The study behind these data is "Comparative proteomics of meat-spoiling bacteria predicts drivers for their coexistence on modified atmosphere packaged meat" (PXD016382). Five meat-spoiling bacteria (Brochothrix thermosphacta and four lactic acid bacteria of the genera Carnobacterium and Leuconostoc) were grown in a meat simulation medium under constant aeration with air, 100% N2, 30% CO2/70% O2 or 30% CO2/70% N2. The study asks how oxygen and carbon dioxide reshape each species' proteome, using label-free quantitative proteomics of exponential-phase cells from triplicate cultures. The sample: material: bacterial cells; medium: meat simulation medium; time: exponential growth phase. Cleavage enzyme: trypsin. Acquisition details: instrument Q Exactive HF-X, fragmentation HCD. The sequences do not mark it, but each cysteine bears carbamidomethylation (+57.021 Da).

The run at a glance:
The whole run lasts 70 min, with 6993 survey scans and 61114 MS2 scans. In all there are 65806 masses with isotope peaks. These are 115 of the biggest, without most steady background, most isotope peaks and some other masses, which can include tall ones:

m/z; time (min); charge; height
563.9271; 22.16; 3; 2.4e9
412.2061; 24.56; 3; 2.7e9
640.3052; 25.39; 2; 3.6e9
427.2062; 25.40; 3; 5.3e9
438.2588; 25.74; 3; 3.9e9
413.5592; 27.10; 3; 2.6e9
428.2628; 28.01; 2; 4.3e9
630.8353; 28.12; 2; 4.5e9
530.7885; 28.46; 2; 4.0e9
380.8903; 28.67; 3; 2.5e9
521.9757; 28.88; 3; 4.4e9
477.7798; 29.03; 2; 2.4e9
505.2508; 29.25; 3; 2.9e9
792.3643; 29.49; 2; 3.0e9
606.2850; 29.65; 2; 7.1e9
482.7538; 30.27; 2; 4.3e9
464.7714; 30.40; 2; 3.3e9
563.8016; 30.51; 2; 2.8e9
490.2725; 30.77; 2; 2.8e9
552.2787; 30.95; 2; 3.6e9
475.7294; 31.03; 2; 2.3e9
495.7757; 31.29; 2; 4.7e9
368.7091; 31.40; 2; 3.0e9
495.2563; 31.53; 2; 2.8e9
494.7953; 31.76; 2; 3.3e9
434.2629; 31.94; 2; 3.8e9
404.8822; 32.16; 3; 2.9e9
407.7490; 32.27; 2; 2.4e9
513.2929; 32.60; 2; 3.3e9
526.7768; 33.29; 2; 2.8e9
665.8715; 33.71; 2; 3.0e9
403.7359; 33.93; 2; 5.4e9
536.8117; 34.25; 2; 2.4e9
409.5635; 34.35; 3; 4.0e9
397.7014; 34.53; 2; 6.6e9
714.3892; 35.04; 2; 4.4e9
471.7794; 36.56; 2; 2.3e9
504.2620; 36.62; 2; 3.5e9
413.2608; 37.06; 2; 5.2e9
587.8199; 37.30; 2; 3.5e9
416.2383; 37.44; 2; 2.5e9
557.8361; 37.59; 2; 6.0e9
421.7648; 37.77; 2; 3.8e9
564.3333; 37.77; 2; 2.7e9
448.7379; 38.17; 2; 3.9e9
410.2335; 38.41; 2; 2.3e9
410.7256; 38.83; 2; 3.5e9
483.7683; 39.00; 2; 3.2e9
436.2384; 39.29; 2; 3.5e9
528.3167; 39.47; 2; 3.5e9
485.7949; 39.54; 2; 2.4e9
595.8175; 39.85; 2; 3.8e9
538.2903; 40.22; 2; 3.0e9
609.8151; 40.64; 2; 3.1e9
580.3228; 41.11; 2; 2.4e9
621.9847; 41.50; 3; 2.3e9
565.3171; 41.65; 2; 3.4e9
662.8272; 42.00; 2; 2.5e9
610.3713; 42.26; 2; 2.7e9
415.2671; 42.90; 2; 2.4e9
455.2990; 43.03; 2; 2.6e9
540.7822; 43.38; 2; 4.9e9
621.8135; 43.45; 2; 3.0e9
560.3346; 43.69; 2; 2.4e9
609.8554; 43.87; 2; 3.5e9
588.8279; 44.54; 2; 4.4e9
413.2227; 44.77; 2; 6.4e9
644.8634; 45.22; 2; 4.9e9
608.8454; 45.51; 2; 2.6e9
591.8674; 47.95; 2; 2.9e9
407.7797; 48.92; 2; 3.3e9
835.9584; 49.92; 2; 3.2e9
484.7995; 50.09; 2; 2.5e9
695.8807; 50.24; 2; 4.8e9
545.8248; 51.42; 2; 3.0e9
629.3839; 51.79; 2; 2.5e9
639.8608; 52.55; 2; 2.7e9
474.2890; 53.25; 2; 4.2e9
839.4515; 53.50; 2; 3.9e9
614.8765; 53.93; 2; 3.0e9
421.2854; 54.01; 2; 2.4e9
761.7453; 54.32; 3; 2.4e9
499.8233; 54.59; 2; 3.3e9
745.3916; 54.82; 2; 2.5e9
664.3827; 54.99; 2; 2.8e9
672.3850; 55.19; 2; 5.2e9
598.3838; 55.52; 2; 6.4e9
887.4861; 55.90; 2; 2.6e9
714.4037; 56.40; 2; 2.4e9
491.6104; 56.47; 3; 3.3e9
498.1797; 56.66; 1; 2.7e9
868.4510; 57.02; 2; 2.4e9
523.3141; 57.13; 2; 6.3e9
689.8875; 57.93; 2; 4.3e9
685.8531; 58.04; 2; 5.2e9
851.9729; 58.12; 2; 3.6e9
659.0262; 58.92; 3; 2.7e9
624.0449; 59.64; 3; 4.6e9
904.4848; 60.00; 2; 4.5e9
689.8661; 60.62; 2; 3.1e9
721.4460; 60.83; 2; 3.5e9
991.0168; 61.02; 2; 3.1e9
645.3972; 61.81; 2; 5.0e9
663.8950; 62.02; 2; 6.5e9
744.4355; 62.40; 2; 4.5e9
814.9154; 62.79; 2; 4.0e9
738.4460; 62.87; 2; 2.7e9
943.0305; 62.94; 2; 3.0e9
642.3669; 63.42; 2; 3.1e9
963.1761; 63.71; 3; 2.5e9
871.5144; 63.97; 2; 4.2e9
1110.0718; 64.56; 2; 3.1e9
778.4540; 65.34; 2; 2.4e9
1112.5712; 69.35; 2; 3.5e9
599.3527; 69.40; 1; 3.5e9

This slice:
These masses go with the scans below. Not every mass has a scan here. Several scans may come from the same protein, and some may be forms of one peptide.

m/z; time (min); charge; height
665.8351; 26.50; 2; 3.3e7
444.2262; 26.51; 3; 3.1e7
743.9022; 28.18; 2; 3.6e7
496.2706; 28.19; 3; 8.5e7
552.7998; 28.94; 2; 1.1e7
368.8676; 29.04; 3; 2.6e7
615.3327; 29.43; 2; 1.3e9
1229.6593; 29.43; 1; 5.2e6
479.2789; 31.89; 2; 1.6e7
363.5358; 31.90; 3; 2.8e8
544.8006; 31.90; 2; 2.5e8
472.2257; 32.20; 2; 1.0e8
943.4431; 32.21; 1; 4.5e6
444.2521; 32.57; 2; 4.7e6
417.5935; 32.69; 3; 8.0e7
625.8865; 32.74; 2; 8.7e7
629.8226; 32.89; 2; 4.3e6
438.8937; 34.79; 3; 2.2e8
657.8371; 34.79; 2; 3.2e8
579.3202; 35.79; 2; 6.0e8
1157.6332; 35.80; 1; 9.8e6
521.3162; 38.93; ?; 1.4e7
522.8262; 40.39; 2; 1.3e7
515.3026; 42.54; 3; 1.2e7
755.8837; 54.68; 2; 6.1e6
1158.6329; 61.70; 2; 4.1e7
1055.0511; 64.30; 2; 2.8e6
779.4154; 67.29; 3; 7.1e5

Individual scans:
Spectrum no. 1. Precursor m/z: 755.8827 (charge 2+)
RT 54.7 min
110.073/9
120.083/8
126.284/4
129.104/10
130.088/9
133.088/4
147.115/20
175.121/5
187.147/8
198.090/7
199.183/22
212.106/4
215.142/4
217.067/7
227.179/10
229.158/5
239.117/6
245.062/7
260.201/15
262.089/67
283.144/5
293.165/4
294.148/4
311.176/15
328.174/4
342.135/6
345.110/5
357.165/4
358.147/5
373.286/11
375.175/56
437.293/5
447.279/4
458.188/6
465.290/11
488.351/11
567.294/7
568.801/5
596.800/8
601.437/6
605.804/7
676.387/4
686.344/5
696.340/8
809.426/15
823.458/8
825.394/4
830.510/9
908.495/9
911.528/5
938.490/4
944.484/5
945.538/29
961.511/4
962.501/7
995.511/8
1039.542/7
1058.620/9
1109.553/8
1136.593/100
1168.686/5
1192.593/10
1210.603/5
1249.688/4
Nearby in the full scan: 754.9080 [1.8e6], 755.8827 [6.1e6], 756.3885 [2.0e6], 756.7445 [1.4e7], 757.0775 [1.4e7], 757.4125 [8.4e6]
Annotated peaks:
| m/z | ion |
|---|---|
| 175.121 | y1 |
| 198.090 | b2-CH4SO |
| 245.062 | b2-NH3 |
| 262.089 | b2 |
| 311.176 | b3-CH4SO |
| 328.174 | internal-PMV |
| 357.165 | b3-H2O |
| 358.147 | b3-NH3 |
| 375.175 | b3 |
| 567.294 | y5 |
| 568.801 | y10++ |
| 696.340 | y6 |
| 809.426 | y7 |
| 908.495 | y8 |
| 1039.542 | y9 |
| 1136.593 | y10 |
| 1249.688 | y11 |
Proposed sequence: M[Oxidation]NLPMVIEAYASR [0.99]

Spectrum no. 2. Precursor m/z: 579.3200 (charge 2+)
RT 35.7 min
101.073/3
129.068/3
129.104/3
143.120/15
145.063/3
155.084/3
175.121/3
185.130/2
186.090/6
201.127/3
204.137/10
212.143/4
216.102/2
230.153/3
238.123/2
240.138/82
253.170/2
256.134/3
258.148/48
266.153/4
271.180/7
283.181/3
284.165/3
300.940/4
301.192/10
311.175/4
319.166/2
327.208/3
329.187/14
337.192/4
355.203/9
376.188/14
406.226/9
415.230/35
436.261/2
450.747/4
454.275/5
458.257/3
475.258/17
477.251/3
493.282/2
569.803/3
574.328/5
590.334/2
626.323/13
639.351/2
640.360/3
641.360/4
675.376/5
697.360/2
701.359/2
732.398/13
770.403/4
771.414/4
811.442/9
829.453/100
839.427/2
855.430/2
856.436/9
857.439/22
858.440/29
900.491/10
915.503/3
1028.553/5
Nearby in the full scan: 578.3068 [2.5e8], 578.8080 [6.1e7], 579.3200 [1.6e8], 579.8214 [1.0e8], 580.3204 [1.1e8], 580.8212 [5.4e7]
Annotated peaks:
| m/z | ion |
|---|---|
| 129.104 | y1-H2O |
| 145.063 | b2 |
| 155.084 | internal-PG |
| 185.130 | internal-LA |
| 201.127 | internal-SL |
| 204.137 | y2 |
| 230.153 | a3 |
| 238.123 | internal-PGT-H2O |
| 240.138 | b3-H2O |
| 256.134 | internal-PGT |
| 258.148 | b3 |
| 301.192 | a4 |
| 311.175 | b4-H2O |
| 319.166 | y3 |
| 329.187 | b4 |
| 355.203 | internal-PGTV |
| 376.188 | y4 |
| 406.226 | y9-H2O++ |
| 415.230 | y9++ |
| 450.747 | y10++ |
| 454.275 | internal-PGTVV |
| 475.258 | y5 |
| 574.328 | y6 |
| 675.376 | y7 |
| 732.398 | y8 |
| 811.442 | y9-H2O |
| 829.453 | y9 |
| 900.491 | y10 |
Proposed sequence: GSLAPGTVVGDGK [0.99]

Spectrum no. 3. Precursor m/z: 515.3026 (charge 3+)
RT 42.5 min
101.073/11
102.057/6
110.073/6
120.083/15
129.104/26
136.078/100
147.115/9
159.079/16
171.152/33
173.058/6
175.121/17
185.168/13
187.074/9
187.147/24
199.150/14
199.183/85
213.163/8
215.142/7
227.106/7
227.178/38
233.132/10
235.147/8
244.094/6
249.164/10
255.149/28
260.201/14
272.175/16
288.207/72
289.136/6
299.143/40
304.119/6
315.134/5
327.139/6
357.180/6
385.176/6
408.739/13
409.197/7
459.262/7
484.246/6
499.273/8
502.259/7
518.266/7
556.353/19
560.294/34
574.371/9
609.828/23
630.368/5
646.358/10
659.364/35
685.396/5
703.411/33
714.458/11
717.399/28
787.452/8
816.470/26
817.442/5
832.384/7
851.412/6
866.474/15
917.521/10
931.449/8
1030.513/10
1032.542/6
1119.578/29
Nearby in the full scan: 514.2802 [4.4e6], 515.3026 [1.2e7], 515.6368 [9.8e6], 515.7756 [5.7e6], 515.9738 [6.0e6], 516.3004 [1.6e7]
Annotated peaks:
| m/z | ion |
|---|---|
| 175.121 | y1 |
| 185.168 | internal-IV-CO |
| 199.183 | a2 |
| 213.163 | internal-IV |
| 227.178 | b2 |
| 288.207 | y2 |
| 304.119 | internal-SDT |
| 408.739 | y7++ |
| 459.262 | y8++ |
| 518.266 | y4 |
| 560.294 | y10++ |
| 609.828 | y11++ |
| 646.358 | y5 |
| 659.364 | y12++ |
| 685.396 | b13++ |
| 717.399 | y6 |
| 816.470 | y7 |
| 917.521 | y8 |
| 1032.542 | y9 |
| 1119.578 | y10 |
Proposed sequence: IIVVSDTVAKDDLR [0.99]

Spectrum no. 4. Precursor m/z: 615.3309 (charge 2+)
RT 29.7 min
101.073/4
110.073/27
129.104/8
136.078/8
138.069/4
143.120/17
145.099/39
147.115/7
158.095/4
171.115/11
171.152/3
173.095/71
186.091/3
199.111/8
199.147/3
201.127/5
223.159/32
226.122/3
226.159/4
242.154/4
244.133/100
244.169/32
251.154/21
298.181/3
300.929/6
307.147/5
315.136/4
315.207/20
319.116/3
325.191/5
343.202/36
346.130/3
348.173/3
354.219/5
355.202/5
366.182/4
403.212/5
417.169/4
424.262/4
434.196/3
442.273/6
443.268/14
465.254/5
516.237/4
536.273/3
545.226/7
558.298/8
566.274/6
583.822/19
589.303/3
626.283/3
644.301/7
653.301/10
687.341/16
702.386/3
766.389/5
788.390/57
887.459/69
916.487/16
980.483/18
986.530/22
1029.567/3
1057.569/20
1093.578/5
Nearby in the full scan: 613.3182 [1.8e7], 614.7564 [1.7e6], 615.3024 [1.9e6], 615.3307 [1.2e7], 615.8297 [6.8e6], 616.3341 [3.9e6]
Annotated peaks:
| m/z | ion |
|---|---|
| 101.073 | imm(Q) |
| 129.104 | y1-H2O |
| 143.120 | internal-AV-CO |
| 145.099 | a2 |
| 147.115 | y1 |
| 171.115 | internal-AV |
| 171.152 | internal-VV-CO |
| 173.095 | b2 |
| 199.147 | internal-VV |
| 201.127 | internal-VT |
| 226.122 | b3-H2O |
| 226.159 | y2-H2O |
| 242.154 | internal-AAV |
| 244.133 | b3 |
| 244.169 | y2 |
| 315.136 | internal-DAQ |
| 315.207 | a4 |
| 325.191 | b4-H2O |
| 343.202 | b4 |
| 346.130 | internal-TED |
| 354.219 | y3-H2O |
| 355.202 | y3-NH3 |
| 417.169 | internal-TEDA |
| 424.262 | b5-H2O |
| 442.273 | b5 |
| 443.268 | y4 |
| 558.298 | y5 |
| 687.341 | y6 |
| 788.390 | y7 |
| 887.459 | y8 |
| 986.530 | y9 |
| 1057.569 | y10 |
Proposed sequence: TAAVVTEDAQPK [0.99]

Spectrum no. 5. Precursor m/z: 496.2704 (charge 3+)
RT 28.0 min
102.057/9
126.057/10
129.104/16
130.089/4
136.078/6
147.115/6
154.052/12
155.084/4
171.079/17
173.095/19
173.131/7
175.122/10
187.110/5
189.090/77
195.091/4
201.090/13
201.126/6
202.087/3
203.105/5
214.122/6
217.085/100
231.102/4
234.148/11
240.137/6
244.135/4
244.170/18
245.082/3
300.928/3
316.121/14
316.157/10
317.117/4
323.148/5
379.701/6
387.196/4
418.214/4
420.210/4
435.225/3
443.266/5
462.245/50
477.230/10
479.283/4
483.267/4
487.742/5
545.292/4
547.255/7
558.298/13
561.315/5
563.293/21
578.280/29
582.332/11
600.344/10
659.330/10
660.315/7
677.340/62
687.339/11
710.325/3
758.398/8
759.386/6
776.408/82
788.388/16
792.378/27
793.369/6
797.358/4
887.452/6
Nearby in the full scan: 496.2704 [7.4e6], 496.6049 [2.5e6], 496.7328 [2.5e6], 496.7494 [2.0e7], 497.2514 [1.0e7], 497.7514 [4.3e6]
Relative to scan 4, this peptide measures about 257.14 Da heavier. Shared peaks include that scan's y1, y2, y4, y5, y6, y7 and y8. Moved by the same mass: that scan's b4 to 600.344 (b6 here).
Annotated peaks:
| m/z | ion |
|---|---|
| 102.057 | a1 |
| 129.104 | y1-H2O |
| 130.089 | y1-NH3 |
| 147.115 | y1 |
| 240.137 | b2-H2O |
| 244.170 | y2 |
| 435.225 | y8-H2O++ |
| 443.266 | y4 |
| 483.267 | b5-H2O |
| 558.298 | y5 |
| 582.332 | b6-H2O |
| 600.344 | b6 |
| 687.339 | y6 |
| 788.388 | y7 |
| 887.452 | y8 |
Proposed sequence: EKTAAVVTEDAQPK [0.90]
Probable second peptide in the scan: AEDVTGNMR (2+), giving y1 175.122, b2 201.090, b3 316.121, y3 420.210, y4 477.230, y5 578.280, y7 792.378

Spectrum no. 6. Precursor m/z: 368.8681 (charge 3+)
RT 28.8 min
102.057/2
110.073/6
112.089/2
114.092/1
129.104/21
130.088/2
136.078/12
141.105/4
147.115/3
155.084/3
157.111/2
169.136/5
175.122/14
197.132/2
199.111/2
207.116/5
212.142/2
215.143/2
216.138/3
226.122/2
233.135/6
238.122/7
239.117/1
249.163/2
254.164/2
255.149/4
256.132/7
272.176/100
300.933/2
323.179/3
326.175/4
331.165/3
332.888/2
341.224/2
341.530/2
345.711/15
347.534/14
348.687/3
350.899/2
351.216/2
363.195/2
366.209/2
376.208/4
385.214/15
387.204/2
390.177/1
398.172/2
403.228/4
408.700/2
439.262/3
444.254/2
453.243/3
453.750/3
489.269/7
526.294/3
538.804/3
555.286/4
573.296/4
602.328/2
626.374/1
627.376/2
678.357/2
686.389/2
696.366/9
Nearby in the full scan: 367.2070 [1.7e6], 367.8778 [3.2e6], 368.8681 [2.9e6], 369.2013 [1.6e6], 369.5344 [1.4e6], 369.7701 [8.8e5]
Annotated peaks:
| m/z | ion |
|---|---|
| 175.122 | y1 |
| 233.135 | a2 |
| 255.149 | y2-NH3 |
| 272.176 | y2 |
| 387.204 | y3 |
| 408.700 | b7-NH3++ |
| 602.328 | y5 |
Proposed sequence: M[Oxidation]IEISKDPR [0.95]

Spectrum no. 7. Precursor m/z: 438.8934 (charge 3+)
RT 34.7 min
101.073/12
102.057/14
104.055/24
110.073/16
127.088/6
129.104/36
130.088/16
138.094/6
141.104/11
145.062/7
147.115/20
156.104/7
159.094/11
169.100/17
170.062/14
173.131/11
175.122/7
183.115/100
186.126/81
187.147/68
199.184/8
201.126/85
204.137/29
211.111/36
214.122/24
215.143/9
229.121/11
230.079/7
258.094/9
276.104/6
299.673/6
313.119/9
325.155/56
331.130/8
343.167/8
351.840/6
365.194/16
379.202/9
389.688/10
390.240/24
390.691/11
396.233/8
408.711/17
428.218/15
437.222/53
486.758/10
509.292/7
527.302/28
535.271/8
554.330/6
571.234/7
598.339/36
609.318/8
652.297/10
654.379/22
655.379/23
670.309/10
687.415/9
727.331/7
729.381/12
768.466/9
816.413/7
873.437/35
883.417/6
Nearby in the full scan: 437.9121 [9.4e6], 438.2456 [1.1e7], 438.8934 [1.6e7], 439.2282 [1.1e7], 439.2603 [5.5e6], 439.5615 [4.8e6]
Annotated peaks:
| m/z | ion |
|---|---|
| 102.057 | a1 |
| 104.055 | imm(M) |
| 110.073 | imm(H) |
| 129.104 | y1-H2O |
| 130.088 | y1-NH3 |
| 145.062 | internal-GS |
| 147.115 | y1 |
| 186.126 | y2-H2O |
| 201.126 | a2 |
| 204.137 | y2 |
| 211.111 | b2-H2O |
| 214.122 | internal-VN |
| 229.121 | b2 |
| 258.094 | internal-GSM-H2O |
| 276.104 | internal-GSM |
| 299.673 | y6++ |
| 325.155 | b3-H2O |
| 343.167 | b3 |
| 365.194 | y7++ |
| 390.240 | y4 |
| 408.711 | y8++ |
| 428.218 | y9-H2O++ |
| 437.222 | y9++ |
| 486.758 | y10++ |
| 509.292 | y5-H2O |
| 527.302 | y5 |
| 535.271 | y11-NH3++ |
| 598.339 | y6 |
| 729.381 | y7 |
| 816.413 | y8 |
| 873.437 | y9 |
Proposed sequence: EVNVGSMAHSVGK [0.99]

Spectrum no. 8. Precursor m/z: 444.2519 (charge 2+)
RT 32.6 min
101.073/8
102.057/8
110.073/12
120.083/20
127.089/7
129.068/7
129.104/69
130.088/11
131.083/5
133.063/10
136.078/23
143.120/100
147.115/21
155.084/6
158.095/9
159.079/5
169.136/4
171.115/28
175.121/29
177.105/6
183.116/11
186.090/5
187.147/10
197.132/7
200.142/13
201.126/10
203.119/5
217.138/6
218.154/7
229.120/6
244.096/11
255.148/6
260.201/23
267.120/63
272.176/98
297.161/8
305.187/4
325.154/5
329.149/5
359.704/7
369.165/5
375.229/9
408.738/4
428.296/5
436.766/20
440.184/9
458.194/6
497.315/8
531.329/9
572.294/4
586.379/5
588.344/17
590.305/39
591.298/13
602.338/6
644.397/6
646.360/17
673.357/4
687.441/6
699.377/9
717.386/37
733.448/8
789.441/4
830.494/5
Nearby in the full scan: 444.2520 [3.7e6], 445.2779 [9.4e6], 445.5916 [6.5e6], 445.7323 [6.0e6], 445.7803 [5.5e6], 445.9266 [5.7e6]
Annotated peaks:
| m/z | ion |
|---|---|
| 102.057 | imm(E) |
| 129.104 | y1-H2O |
| 130.088 | y1-NH3 |
| 143.120 | a2 |
| 147.115 | y1 |
| 171.115 | b2 |
| 244.096 | internal-EGG |
| 260.201 | y2 |
| 329.149 | internal-GGVD |
| 375.229 | y3 |
| 588.344 | y6 |
| 699.377 | y7-H2O |
| 717.386 | y7 |
Proposed sequence: AVEGGVDIK [0.99]

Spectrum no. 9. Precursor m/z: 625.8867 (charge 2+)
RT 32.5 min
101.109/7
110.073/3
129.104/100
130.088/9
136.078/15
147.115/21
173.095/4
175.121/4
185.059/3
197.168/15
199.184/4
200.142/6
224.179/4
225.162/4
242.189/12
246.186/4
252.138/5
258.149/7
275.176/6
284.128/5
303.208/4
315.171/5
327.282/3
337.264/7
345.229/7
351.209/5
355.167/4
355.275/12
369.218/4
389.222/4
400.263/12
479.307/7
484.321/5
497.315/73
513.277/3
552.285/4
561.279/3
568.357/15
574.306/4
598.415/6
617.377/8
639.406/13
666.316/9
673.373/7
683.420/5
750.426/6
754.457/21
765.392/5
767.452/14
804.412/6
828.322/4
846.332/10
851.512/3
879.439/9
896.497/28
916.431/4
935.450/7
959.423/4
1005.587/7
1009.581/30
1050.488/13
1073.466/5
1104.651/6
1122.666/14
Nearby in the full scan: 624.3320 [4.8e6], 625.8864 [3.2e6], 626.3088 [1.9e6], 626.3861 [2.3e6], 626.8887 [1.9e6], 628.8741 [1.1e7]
Annotated peaks:
| m/z | ion |
|---|---|
| 101.109 | a1 |
| 129.104 | y1-H2O |
| 130.088 | y1-NH3 |
| 147.115 | y1 |
| 224.179 | b2-H2O |
| 225.162 | b2-NH3 |
| 242.189 | b2 |
| 246.186 | y2 |
| 252.138 | internal-PPG |
| 303.208 | y3 |
| 327.282 | a3 |
| 337.264 | b3-H2O |
| 351.209 | internal-PPGV |
| 355.275 | b3 |
| 369.218 | b7-NH3++ |
| 400.263 | y4 |
| 484.321 | b4 |
| 497.315 | y5 |
| 568.357 | y6 |
| 617.377 | parent-NH3++ |
| 683.420 | b6 |
| 750.426 | y8-NH3 |
| 754.457 | b7 |
| 767.452 | y8 |
| 851.512 | b8 |
| 896.497 | y9 |
| 1005.587 | b10 |
| 1009.581 | y10 |
| 1104.651 | b11 |
| 1122.666 | y11 |
Proposed sequence: KLIEQAAPPGVK [0.99]

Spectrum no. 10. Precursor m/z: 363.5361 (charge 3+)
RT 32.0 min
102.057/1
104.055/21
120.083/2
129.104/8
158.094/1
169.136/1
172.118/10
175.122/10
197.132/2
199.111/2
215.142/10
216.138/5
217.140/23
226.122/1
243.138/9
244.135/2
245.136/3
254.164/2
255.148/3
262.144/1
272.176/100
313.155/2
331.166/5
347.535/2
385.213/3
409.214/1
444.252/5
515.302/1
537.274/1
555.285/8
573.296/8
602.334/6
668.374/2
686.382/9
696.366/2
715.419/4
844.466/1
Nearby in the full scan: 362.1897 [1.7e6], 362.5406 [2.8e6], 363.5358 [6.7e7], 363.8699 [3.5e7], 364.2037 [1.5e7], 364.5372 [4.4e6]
Relative to scan 6, the neutral mass is about 16.00 Da lighter. Shared peaks include scan 6's y1, y2 and y5.
Annotated peaks:
| m/z | ion |
|---|---|
| 102.057 | imm(E) |
| 104.055 | imm(M) |
| 158.094 | y1-NH3 |
| 175.122 | y1 |
| 215.142 | internal-IE-CO |
| 216.138 | internal-SK |
| 217.140 | a2 |
| 243.138 | internal-IE |
| 244.135 | internal-KD |
| 245.136 | b2 |
| 254.164 | y2-H2O |
| 255.148 | y2-NH3 |
| 272.176 | y2 |
| 313.155 | internal-SKD-H2O |
| 331.166 | internal-SKD |
| 409.214 | b7++ |
| 444.252 | internal-ISKD |
| 515.302 | y4 |
| 602.334 | y5 |
| 715.419 | y6 |
| 844.466 | y7 |
Proposed sequence: MIEISKDPR [0.99]

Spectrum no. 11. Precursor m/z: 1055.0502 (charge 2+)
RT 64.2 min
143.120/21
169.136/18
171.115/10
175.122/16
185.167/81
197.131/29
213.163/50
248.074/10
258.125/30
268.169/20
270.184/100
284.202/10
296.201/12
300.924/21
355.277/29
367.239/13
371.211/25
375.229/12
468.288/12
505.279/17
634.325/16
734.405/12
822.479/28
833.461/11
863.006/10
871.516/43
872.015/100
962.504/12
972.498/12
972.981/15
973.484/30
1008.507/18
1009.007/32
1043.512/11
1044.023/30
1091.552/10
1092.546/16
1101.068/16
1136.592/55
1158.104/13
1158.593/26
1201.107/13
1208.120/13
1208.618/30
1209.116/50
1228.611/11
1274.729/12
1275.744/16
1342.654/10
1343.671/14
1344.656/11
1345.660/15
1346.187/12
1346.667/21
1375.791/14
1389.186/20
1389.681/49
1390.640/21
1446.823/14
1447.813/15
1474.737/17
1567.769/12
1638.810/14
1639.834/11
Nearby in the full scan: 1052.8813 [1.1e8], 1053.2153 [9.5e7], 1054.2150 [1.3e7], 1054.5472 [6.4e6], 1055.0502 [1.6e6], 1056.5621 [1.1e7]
Annotated peaks:
| m/z | ion |
|---|---|
| 175.122 | y1 |
| 258.125 | b2 |
| 371.211 | b3 |
| 972.498 | b9 |
| 1136.592 | y10 |
| 1567.769 | y14 |
| 1638.810 | y15 |
Proposed sequence: WAIVAGM[Oxidation]NLPMVIEAYASR picked at isotope +1 [0.55]

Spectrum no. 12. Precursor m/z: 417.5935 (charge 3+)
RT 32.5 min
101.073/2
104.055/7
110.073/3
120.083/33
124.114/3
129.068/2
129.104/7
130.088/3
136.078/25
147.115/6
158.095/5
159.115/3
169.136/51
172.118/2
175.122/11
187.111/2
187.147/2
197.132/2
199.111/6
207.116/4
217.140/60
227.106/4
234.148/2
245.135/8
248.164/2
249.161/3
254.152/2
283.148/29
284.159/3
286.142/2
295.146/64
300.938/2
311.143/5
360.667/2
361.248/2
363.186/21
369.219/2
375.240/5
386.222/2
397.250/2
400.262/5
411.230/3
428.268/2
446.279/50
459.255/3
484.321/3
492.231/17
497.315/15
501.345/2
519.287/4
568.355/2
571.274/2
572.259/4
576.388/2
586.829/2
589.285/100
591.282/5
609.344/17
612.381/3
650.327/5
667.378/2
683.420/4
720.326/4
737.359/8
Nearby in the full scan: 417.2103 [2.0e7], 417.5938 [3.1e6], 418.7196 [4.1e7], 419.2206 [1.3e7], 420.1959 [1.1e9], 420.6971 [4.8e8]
Same neutral mass as scan 9, at another charge and at about the same time. The peaks in common include that scan's b4, b6, y1, y4, y5 and y6.
Annotated peaks:
| m/z | ion |
|---|---|
| 101.073 | imm(Q) |
| 129.104 | y1-H2O |
| 130.088 | y1-NH3 |
| 147.115 | y1 |
| 169.136 | b3-H2O++ |
| 234.148 | b4-NH3++ |
| 249.161 | y5++ |
| 369.219 | b7-NH3++ |
| 400.262 | y4 |
| 484.321 | b4 |
| 497.315 | y5 |
| 568.355 | y6 |
| 612.381 | b5 |
| 683.420 | b6 |
Proposed sequence: KLIEQAAPPGVK [0.90]

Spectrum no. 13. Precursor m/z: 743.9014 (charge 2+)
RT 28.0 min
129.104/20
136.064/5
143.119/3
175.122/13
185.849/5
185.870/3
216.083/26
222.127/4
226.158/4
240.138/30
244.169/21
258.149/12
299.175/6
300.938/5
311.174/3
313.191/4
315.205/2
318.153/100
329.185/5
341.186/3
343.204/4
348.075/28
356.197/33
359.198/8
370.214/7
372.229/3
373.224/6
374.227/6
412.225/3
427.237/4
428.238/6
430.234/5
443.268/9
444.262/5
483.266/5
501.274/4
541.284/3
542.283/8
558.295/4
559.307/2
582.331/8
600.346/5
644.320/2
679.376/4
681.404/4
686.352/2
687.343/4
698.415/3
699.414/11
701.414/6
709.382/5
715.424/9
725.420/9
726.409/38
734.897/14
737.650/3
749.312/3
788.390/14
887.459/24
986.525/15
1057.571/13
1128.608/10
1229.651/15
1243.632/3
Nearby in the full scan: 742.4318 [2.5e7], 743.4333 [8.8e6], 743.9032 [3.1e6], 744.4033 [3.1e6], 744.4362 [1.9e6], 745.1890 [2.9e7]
Same neutral mass as scan 5, in a different charge state and at about the same time. Shared peaks include scan 5's b6, y2, y4, y5, y6, y7 and y8.
Annotated peaks:
| m/z | ion |
|---|---|
| 129.104 | y1-H2O |
| 226.158 | y2-H2O |
| 240.138 | b2-H2O |
| 244.169 | y2 |
| 258.149 | b2 |
| 341.186 | b3-H2O |
| 343.204 | internal-TAAV |
| 359.198 | b3 |
| 372.229 | y3 |
| 412.225 | b4-H2O |
| 430.234 | b4 |
| 443.268 | y4 |
| 483.266 | b5-H2O |
| 501.274 | b5 |
| 558.295 | y5 |
| 582.331 | b6-H2O |
| 600.346 | b6 |
| 679.376 | y13++ |
| 681.404 | b7-H2O |
| 687.343 | y6 |
| 699.414 | b7 |
| 734.897 | parent-H2O++ |
| 788.390 | y7 |
| 887.459 | y8 |
| 986.525 | y9 |
| 1057.571 | y10 |
| 1128.608 | y11 |
| 1229.651 | y12 |
| 1243.632 | b12 |
Proposed sequence: EKTAAVVTEDAQPK [0.99]

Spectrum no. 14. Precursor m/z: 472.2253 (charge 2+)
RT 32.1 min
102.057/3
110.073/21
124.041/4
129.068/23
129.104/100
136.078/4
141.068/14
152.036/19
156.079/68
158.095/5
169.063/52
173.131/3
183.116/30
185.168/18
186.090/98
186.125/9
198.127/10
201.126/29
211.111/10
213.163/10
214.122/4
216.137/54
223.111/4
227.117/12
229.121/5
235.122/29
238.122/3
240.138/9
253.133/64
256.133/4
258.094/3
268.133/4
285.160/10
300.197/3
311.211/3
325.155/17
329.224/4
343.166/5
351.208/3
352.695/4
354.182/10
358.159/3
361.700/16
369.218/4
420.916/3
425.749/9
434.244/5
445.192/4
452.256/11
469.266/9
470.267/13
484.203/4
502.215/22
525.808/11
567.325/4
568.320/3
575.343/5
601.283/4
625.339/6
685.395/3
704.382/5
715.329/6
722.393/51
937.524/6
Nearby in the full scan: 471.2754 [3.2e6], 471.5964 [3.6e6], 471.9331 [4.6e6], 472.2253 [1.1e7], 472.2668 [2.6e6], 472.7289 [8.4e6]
Relative to scan 7, the neutral mass is about 371.22 Da lighter. Shared peaks include scan 7's b2 and b3. Shifted by that mass: scan 7's y5 to 156.079 (y1 here), y6 to 227.117 (y2 here), y7 to 358.159 (y3 here), y8 to 445.192 (y4 here), y9 to 502.215 (y5 here).
Annotated peaks:
| m/z | ion |
|---|---|
| 102.057 | a1 |
| 110.073 | imm(H) |
| 156.079 | y1 |
| 201.126 | a2 |
| 211.111 | b2-H2O |
| 227.117 | y2 |
| 229.121 | b2 |
| 325.155 | b3-H2O |
| 343.166 | b3 |
| 358.159 | y3 |
| 445.192 | y4 |
| 484.203 | y5-H2O |
| 502.215 | y5 |
| 601.283 | y6 |
| 715.329 | y7 |
Proposed sequence: EVNVGSMAH [0.99]

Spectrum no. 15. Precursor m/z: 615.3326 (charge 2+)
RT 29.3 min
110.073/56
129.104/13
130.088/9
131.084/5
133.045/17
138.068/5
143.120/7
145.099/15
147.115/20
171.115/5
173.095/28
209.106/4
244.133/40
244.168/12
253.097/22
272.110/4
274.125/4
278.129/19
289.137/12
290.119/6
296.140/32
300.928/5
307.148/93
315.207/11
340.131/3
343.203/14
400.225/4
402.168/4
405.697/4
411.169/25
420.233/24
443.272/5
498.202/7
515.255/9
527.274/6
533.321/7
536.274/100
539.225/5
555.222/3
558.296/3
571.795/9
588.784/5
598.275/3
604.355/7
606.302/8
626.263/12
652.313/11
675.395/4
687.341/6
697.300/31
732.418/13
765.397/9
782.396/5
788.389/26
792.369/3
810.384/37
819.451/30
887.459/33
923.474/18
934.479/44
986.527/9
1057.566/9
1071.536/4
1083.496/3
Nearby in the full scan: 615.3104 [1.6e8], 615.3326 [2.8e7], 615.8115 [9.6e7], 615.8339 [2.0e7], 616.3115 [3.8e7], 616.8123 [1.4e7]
Same precursor as scan 4 and at about the same time. Recurring here: scan 4's y2, y4, y5, y6, y7, y8, y9 and y10.
Annotated peaks:
| m/z | ion |
|---|---|
| 129.104 | y1-H2O |
| 130.088 | y1-NH3 |
| 145.099 | a2 |
| 147.115 | y1 |
| 173.095 | b2 |
| 244.133 | b3 |
| 244.168 | y2 |
| 315.207 | a4 |
| 343.203 | b4 |
| 443.272 | y4 |
| 558.296 | y5 |
| 687.341 | y6 |
| 788.389 | y7 |
| 887.459 | y8 |
| 986.527 | y9 |
| 1057.566 | y10 |
Proposed sequence: TAAVVTEDAQPK [0.98]
Probable second peptide in the scan: SAHDSGAALICK (2+), giving b3 296.140, y2 307.148, b4 411.169, y3 420.233, b5 498.202, y4 533.321, b6 555.222, y5 604.355, b7 626.263, y6 675.395, b8 697.300, y7 732.418, b9 810.384, y8 819.451, b10 923.474, y9 934.479, y10 1071.536

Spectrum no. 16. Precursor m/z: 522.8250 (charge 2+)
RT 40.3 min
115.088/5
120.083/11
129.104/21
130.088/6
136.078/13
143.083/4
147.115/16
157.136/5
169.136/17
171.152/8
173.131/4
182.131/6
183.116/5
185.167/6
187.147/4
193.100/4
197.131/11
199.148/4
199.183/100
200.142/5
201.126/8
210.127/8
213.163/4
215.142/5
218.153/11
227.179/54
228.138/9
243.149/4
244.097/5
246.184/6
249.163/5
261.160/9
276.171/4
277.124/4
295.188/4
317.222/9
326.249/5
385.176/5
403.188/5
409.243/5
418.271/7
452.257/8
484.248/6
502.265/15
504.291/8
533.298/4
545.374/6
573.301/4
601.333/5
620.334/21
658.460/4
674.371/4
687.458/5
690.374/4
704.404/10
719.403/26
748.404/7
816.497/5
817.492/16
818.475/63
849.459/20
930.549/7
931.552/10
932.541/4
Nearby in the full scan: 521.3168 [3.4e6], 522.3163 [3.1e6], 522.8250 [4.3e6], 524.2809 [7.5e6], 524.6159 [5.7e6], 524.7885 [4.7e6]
Relative to scan 3, this peptide measures about 499.25 Da lighter. Shared peaks include that scan's b2. Moved by the same mass: scan 3's y6 to 218.153 (y2 here), y7 to 317.222 (y3 here), y8 to 418.271 (y4 here), y9 to 533.298 (y5 here), y10 to 620.334 (y6 here).
Annotated peaks:
| m/z | ion |
|---|---|
| 129.104 | y1-H2O |
| 130.088 | y1-NH3 |
| 147.115 | y1 |
| 171.152 | internal-VV-CO |
| 185.167 | internal-IV-CO |
| 199.148 | internal-VV |
| 199.183 | a2 |
| 200.142 | y2-H2O |
| 201.126 | y2-NH3 |
| 213.163 | internal-IV |
| 218.153 | y2 |
| 227.179 | b2 |
| 317.222 | y3 |
| 326.249 | b3 |
| 403.188 | internal-VSDT |
| 418.271 | y4 |
| 533.298 | y5 |
| 620.334 | y6 |
| 719.403 | y7 |
| 818.475 | y8 |
| 931.552 | y9 |
Proposed sequence: IIVVSDTVAK [0.99]

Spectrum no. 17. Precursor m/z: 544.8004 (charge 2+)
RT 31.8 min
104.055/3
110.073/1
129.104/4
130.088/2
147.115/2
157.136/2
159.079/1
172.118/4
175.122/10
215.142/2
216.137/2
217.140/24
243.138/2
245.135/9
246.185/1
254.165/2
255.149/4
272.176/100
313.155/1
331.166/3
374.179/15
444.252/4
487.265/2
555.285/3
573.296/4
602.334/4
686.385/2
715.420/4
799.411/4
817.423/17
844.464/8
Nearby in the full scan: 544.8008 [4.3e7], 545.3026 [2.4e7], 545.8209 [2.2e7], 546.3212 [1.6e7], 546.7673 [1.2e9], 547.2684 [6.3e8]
Same neutral mass as scan 10, at another charge and at about the same time. The peaks in common include scan 10's b2, y1, y2, y5, y6 and y7.
Annotated peaks:
| m/z | ion |
|---|---|
| 104.055 | imm(M) |
| 175.122 | y1 |
| 215.142 | internal-IE-CO |
| 216.137 | internal-SK |
| 217.140 | a2 |
| 243.138 | internal-IE |
| 245.135 | b2 |
| 254.165 | y2-H2O |
| 255.149 | y2-NH3 |
| 272.176 | y2 |
| 313.155 | internal-SKD-H2O |
| 331.166 | internal-SKD |
| 374.179 | b3 |
| 444.252 | internal-ISKD |
| 487.265 | b4 |
| 602.334 | y5 |
| 715.420 | y6 |
| 799.411 | b7-H2O |
| 817.423 | b7 |
| 844.464 | y7 |
Proposed sequence: MIEISKDPR [0.99]

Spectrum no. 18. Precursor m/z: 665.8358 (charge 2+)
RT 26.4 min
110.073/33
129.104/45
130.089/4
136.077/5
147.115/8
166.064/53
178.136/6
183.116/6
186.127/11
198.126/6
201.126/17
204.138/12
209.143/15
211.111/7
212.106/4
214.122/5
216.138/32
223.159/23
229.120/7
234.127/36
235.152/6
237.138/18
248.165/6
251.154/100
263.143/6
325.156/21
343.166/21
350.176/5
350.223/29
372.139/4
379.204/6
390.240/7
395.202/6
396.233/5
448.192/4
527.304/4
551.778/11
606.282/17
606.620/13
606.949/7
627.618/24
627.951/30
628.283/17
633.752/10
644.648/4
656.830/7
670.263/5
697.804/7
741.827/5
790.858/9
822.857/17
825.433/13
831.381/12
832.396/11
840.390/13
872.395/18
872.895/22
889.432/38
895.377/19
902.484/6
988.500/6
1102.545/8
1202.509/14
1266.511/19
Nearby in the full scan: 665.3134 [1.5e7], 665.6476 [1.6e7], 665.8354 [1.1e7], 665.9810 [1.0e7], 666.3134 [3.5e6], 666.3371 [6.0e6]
Relative to scan 7, this peptide measures about 16.00 Da heavier. Recurring here: that scan's b2, b3, y1, y2, y4 and y5. Moved by the same mass: scan 7's y9 to 889.432.
Annotated peaks:
| m/z | ion |
|---|---|
| 110.073 | imm(H) |
| 129.104 | y1-H2O |
| 130.089 | y1-NH3 |
| 147.115 | y1 |
| 186.127 | y2-H2O |
| 201.126 | a2 |
| 204.138 | y2 |
| 211.111 | b2-H2O |
| 229.120 | b2 |
| 325.156 | b3-H2O |
| 343.166 | b3 |
| 390.240 | y4 |
| 527.304 | y5 |
| 551.778 | y11++ |
| 656.830 | parent-H2O++ |
| 825.433 | y9-CH4SO |
| 872.395 | y9-NH3 |
| 889.432 | y9 |
| 988.500 | y10 |
| 1102.545 | y11 |
Proposed sequence: EVNVGSM[Oxidation]AHSVGK [0.99]

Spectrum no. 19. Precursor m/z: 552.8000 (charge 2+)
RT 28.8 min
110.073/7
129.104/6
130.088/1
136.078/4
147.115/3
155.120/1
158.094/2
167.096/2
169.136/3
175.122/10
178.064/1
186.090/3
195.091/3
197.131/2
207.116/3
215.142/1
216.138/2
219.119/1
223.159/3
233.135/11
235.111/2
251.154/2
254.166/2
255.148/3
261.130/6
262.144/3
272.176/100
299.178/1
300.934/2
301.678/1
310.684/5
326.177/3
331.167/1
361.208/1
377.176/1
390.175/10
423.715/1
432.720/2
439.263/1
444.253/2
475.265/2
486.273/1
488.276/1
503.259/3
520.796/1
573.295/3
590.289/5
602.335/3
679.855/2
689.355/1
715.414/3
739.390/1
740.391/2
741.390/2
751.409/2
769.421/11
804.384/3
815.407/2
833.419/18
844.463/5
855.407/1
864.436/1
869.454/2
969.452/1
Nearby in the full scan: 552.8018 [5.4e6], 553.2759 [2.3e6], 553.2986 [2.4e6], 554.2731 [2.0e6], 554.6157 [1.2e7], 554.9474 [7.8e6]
Same neutral mass as scan 6, in a different charge state and at about the same time. Shared peaks include that scan's y1, y2 and y5.
Annotated peaks:
| m/z | ion |
|---|---|
| 158.094 | y1-NH3 |
| 175.122 | y1 |
| 197.131 | b2-CH4SO |
| 216.138 | internal-SK |
| 233.135 | a2 |
| 254.166 | y2-H2O |
| 255.148 | y2-NH3 |
| 261.130 | b2 |
| 272.176 | y2 |
| 326.177 | b3-CH4SO |
| 331.167 | internal-SKD |
| 390.175 | b3 |
| 439.263 | b4-CH4SO |
| 444.253 | internal-ISKD |
| 475.265 | a4 |
| 503.259 | b4 |
| 520.796 | parent-CH4SO++ |
| 590.289 | b5 |
| 602.335 | y5 |
| 715.414 | y6 |
| 769.421 | b7-CH4SO |
| 815.407 | b7-H2O |
| 833.419 | b7 |
| 844.463 | y7 |
Proposed sequence: M[Oxidation]IEISKDPR [0.99]

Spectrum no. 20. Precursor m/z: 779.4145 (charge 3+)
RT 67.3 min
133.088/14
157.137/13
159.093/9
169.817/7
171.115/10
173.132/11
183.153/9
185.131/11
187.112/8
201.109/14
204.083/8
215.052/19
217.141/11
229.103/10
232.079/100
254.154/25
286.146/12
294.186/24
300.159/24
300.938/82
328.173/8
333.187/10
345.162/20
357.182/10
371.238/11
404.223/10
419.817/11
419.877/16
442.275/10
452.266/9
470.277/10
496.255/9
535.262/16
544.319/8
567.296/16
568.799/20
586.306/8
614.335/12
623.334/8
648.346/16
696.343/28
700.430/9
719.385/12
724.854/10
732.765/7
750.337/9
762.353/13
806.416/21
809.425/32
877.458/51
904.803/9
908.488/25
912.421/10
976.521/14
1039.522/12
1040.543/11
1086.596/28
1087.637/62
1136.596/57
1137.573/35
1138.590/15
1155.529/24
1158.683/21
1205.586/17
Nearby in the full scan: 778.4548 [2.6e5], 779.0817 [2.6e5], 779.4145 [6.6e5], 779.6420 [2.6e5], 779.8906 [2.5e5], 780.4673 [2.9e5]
Annotated peaks:
| m/z | ion |
|---|---|
| 159.093 | imm(W) |
| 328.173 | internal-PMV |
| 333.187 | y3 |
| 496.255 | y4 |
| 535.262 | b10-NH3++ |
| 567.296 | y5 |
| 568.799 | y10++ |
| 614.335 | b5 |
| 696.343 | y6 |
| 809.425 | y7 |
| 908.488 | y8 |
| 1039.522 | y9 |
| 1136.596 | y10 |
Proposed sequence: DKWAIVAGMNLPMVIEAYASR picked at isotope +1 [0.85]

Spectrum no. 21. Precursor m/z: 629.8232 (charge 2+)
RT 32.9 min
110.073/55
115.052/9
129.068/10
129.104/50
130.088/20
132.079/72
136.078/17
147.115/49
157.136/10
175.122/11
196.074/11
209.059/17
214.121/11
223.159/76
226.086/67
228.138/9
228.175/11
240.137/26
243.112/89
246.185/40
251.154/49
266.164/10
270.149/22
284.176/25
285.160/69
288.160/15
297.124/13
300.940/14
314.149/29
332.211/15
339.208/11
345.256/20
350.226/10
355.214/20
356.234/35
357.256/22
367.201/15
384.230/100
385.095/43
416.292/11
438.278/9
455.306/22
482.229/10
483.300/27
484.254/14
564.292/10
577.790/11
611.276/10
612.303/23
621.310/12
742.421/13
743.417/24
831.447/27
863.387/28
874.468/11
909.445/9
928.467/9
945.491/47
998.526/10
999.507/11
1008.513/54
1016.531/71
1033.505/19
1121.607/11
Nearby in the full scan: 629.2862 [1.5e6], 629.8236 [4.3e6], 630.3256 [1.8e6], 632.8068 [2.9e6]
Annotated peaks:
| m/z | ion |
|---|---|
| 110.073 | imm(H) |
| 129.104 | y1-H2O |
| 130.088 | y1-NH3 |
| 147.115 | y1 |
| 226.086 | b2-NH3 |
| 243.112 | b2 |
| 266.164 | y2-H2O |
| 284.176 | y2 |
| 297.124 | b3-NH3 |
| 314.149 | b3 |
| 355.214 | y3 |
| 484.254 | y4 |
| 621.310 | parent-NH3++ |
| 831.447 | y7 |
| 928.467 | y8-NH3 |
| 945.491 | y8 |
| 998.526 | y9-H2O |
| 999.507 | y9-NH3 |
| 1016.531 | y9 |
Proposed sequence: NQANSLFEAHK [0.99]

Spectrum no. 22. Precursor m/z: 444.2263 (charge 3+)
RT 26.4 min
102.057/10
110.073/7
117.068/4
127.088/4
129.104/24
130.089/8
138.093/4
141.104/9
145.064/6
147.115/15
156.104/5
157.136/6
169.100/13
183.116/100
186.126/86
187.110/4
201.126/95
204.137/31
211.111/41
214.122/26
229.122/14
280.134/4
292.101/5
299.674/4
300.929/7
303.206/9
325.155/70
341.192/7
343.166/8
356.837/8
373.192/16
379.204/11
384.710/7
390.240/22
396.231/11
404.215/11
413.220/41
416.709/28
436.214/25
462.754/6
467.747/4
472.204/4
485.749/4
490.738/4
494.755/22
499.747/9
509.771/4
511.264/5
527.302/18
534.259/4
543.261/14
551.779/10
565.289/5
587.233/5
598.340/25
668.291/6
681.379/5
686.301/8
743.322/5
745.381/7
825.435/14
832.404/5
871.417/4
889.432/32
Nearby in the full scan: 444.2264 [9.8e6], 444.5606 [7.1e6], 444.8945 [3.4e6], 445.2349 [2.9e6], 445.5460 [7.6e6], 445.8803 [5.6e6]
Same neutral mass as scan 18, at another charge and at about the same time. Shared peaks include scan 18's b2, b3, y1, y2, y4, y5, y9 and y11++.
Annotated peaks:
| m/z | ion |
|---|---|
| 102.057 | a1 |
| 110.073 | imm(H) |
| 117.068 | internal-GS-CO |
| 129.104 | y1-H2O |
| 130.089 | y1-NH3 |
| 145.064 | internal-GS |
| 147.115 | y1 |
| 186.126 | y2-H2O |
| 187.110 | y2-NH3 |
| 201.126 | a2 |
| 204.137 | y2 |
| 211.111 | b2-H2O |
| 214.122 | internal-VN |
| 229.122 | b2 |
| 292.101 | internal-GSM[Oxidation] |
| 299.674 | y6++ |
| 303.206 | y3 |
| 325.155 | b3-H2O |
| 341.192 | y7-CH4SO++ |
| 343.166 | b3 |
| 373.192 | y7++ |
| 384.710 | y8-CH4SO++ |
| 390.240 | y4 |
| 416.709 | y8++ |
| 436.214 | y9-H2O++ |
| 462.754 | y10-CH4SO++ |
| 485.749 | y10-H2O++ |
| 494.755 | y10++ |
| 527.302 | y5 |
| 543.261 | y11-NH3++ |
| 551.779 | y11++ |
| 598.340 | y6 |
| 681.379 | y7-CH4SO |
| 745.381 | y7 |
| 825.435 | y9-CH4SO |
| 832.404 | y8 |
| 871.417 | y9-H2O |
| 889.432 | y9 |
Proposed sequence: EVNVGSM[Oxidation]AHSVGK [0.99]

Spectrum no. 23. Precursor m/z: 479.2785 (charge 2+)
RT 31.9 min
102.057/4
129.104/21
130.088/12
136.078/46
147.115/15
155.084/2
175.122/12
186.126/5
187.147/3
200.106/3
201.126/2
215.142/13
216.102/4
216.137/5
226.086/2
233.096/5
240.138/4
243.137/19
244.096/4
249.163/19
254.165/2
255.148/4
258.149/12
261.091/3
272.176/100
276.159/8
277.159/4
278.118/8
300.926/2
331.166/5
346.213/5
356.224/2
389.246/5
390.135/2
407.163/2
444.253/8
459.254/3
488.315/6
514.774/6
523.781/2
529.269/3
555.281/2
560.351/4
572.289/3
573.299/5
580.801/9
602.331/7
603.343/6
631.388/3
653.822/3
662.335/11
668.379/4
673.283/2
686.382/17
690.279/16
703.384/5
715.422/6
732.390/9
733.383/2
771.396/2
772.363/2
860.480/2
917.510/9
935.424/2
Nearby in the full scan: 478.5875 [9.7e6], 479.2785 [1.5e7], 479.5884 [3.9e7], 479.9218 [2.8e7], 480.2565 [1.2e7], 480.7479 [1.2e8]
Compared with scan 17, this peptide measures about 131.04 Da lighter. The two peak together, so the shorter may have broken off the longer in the ion source. Recurring here: scan 17's y1, y2, y5 and y6. Moved by the same mass: scan 17's b3 to 243.137 (b2 here), b4 to 356.224 (b3 here), b7 to 686.382 (b6 here).
Annotated peaks:
| m/z | ion |
|---|---|
| 102.057 | imm(E) |
| 175.122 | y1 |
| 215.142 | a2 |
| 243.137 | b2 |
| 254.165 | y2-H2O |
| 255.148 | y2-NH3 |
| 272.176 | y2 |
| 331.166 | internal-SKD |
| 356.224 | b3 |
| 444.253 | internal-ISKD |
| 602.331 | y5 |
| 686.382 | b6 |
| 715.422 | y6 |
Proposed sequence: IEISKDPR [0.95]

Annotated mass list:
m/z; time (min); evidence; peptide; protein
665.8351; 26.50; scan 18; EVNVGSM[Oxidation]AHSVGK; PTS system mannose-specific EIIAB component (A0A2R8A4Z0)
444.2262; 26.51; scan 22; EVNVGSM[Oxidation]AHSVGK; PTS system mannose-specific EIIAB component (A0A2R8A4Z0)
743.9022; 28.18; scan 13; EKTAAVVTEDAQPK; PTS system mannose-specific EIIAB component (A0A2R8A4Z0)
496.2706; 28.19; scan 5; EKTAAVVTEDAQPK; PTS system mannose-specific EIIAB component (A0A2R8A4Z0)
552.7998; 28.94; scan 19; M[Oxidation]IEISKDPR; PTS system mannose-specific EIIAB component (A0A2R8A4Z0)
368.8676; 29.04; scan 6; M[Oxidation]IEISKDPR; PTS system mannose-specific EIIAB component (A0A2R8A4Z0)
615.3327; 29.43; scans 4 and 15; TAAVVTEDAQPK; PTS system mannose-specific EIIAB component (A0A2R8A4Z0)
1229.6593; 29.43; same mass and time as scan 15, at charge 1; TAAVVTEDAQPK; PTS system mannose-specific EIIAB component (A0A2R8A4Z0)
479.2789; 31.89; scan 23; IEISKDPR; PTS system mannose-specific EIIAB component (A0A2R8A4Z0)
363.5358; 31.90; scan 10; MIEISKDPR; PTS system mannose-specific EIIAB component (A0A2R8A4Z0)
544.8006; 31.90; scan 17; MIEISKDPR; PTS system mannose-specific EIIAB component (A0A2R8A4Z0)
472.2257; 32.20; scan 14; EVNVGSMAH; PTS system mannose-specific EIIAB component (A0A2R8A4Z0)
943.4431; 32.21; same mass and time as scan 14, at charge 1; EVNVGSMAH; PTS system mannose-specific EIIAB component (A0A2R8A4Z0)
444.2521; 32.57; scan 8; AVEGGVDIK; PTS system mannose-specific EIIAB component (A0A2R8A4Z0)
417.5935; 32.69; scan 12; KLIEQAAPPGVK; PTS system mannose-specific EIIAB component (A0A2R8A4Z0)
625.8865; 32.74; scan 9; KLIEQAAPPGVK; PTS system mannose-specific EIIAB component (A0A2R8A4Z0)
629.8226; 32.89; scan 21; NQANSLFEAHK; PTS system mannose-specific EIIAB component (A0A2R8A4Z0)
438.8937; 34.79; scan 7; EVNVGSMAHSVGK; PTS system mannose-specific EIIAB component (A0A2R8A4Z0)
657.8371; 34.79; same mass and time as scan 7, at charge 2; EVNVGSMAHSVGK; PTS system mannose-specific EIIAB component (A0A2R8A4Z0)
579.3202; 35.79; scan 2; GSLAPGTVVGDGK; PTS system mannose-specific EIIAB component (A0A2R8A4Z0)
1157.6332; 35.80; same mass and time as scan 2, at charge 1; GSLAPGTVVGDGK; PTS system mannose-specific EIIAB component (A0A2R8A4Z0)
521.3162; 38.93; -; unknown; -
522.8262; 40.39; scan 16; IIVVSDTVAK; PTS system mannose-specific EIIAB component (A0A2R8A4Z0)
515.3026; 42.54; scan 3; IIVVSDTVAKDDLR; PTS system mannose-specific EIIAB component (A0A2R8A4Z0)
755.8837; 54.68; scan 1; M[Oxidation]NLPMVIEAYASR; PTS system mannose-specific EIIAB component (A0A2R8A4Z0)
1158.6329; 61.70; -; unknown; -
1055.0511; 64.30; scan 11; WAIVAGM[Oxidation]NLPMVIEAYASR picked at isotope +1 (uncertain); PTS system mannose-specific EIIAB component (A0A2R8A4Z0), if the peptide is right
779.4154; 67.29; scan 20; DKWAIVAGMNLPMVIEAYASR picked at isotope +1; PTS system mannose-specific EIIAB component (A0A2R8A4Z0)

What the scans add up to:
- Scans 1, 2, 3, 4, 5, 6, 7, 8, 9, 10, 12, 13, 14, 15, 16, 17, 18, 19, 20, 21, 22 and 23: 14 peptides of PTS system mannose-specific EIIAB component (CKN69_02930, A0A2R8A4Z0). These scans cover residues 74-105, 137-163, 193-206, 208-219, 228-236 and 255-276 of its 331 residues. Scan 11 may belong here too.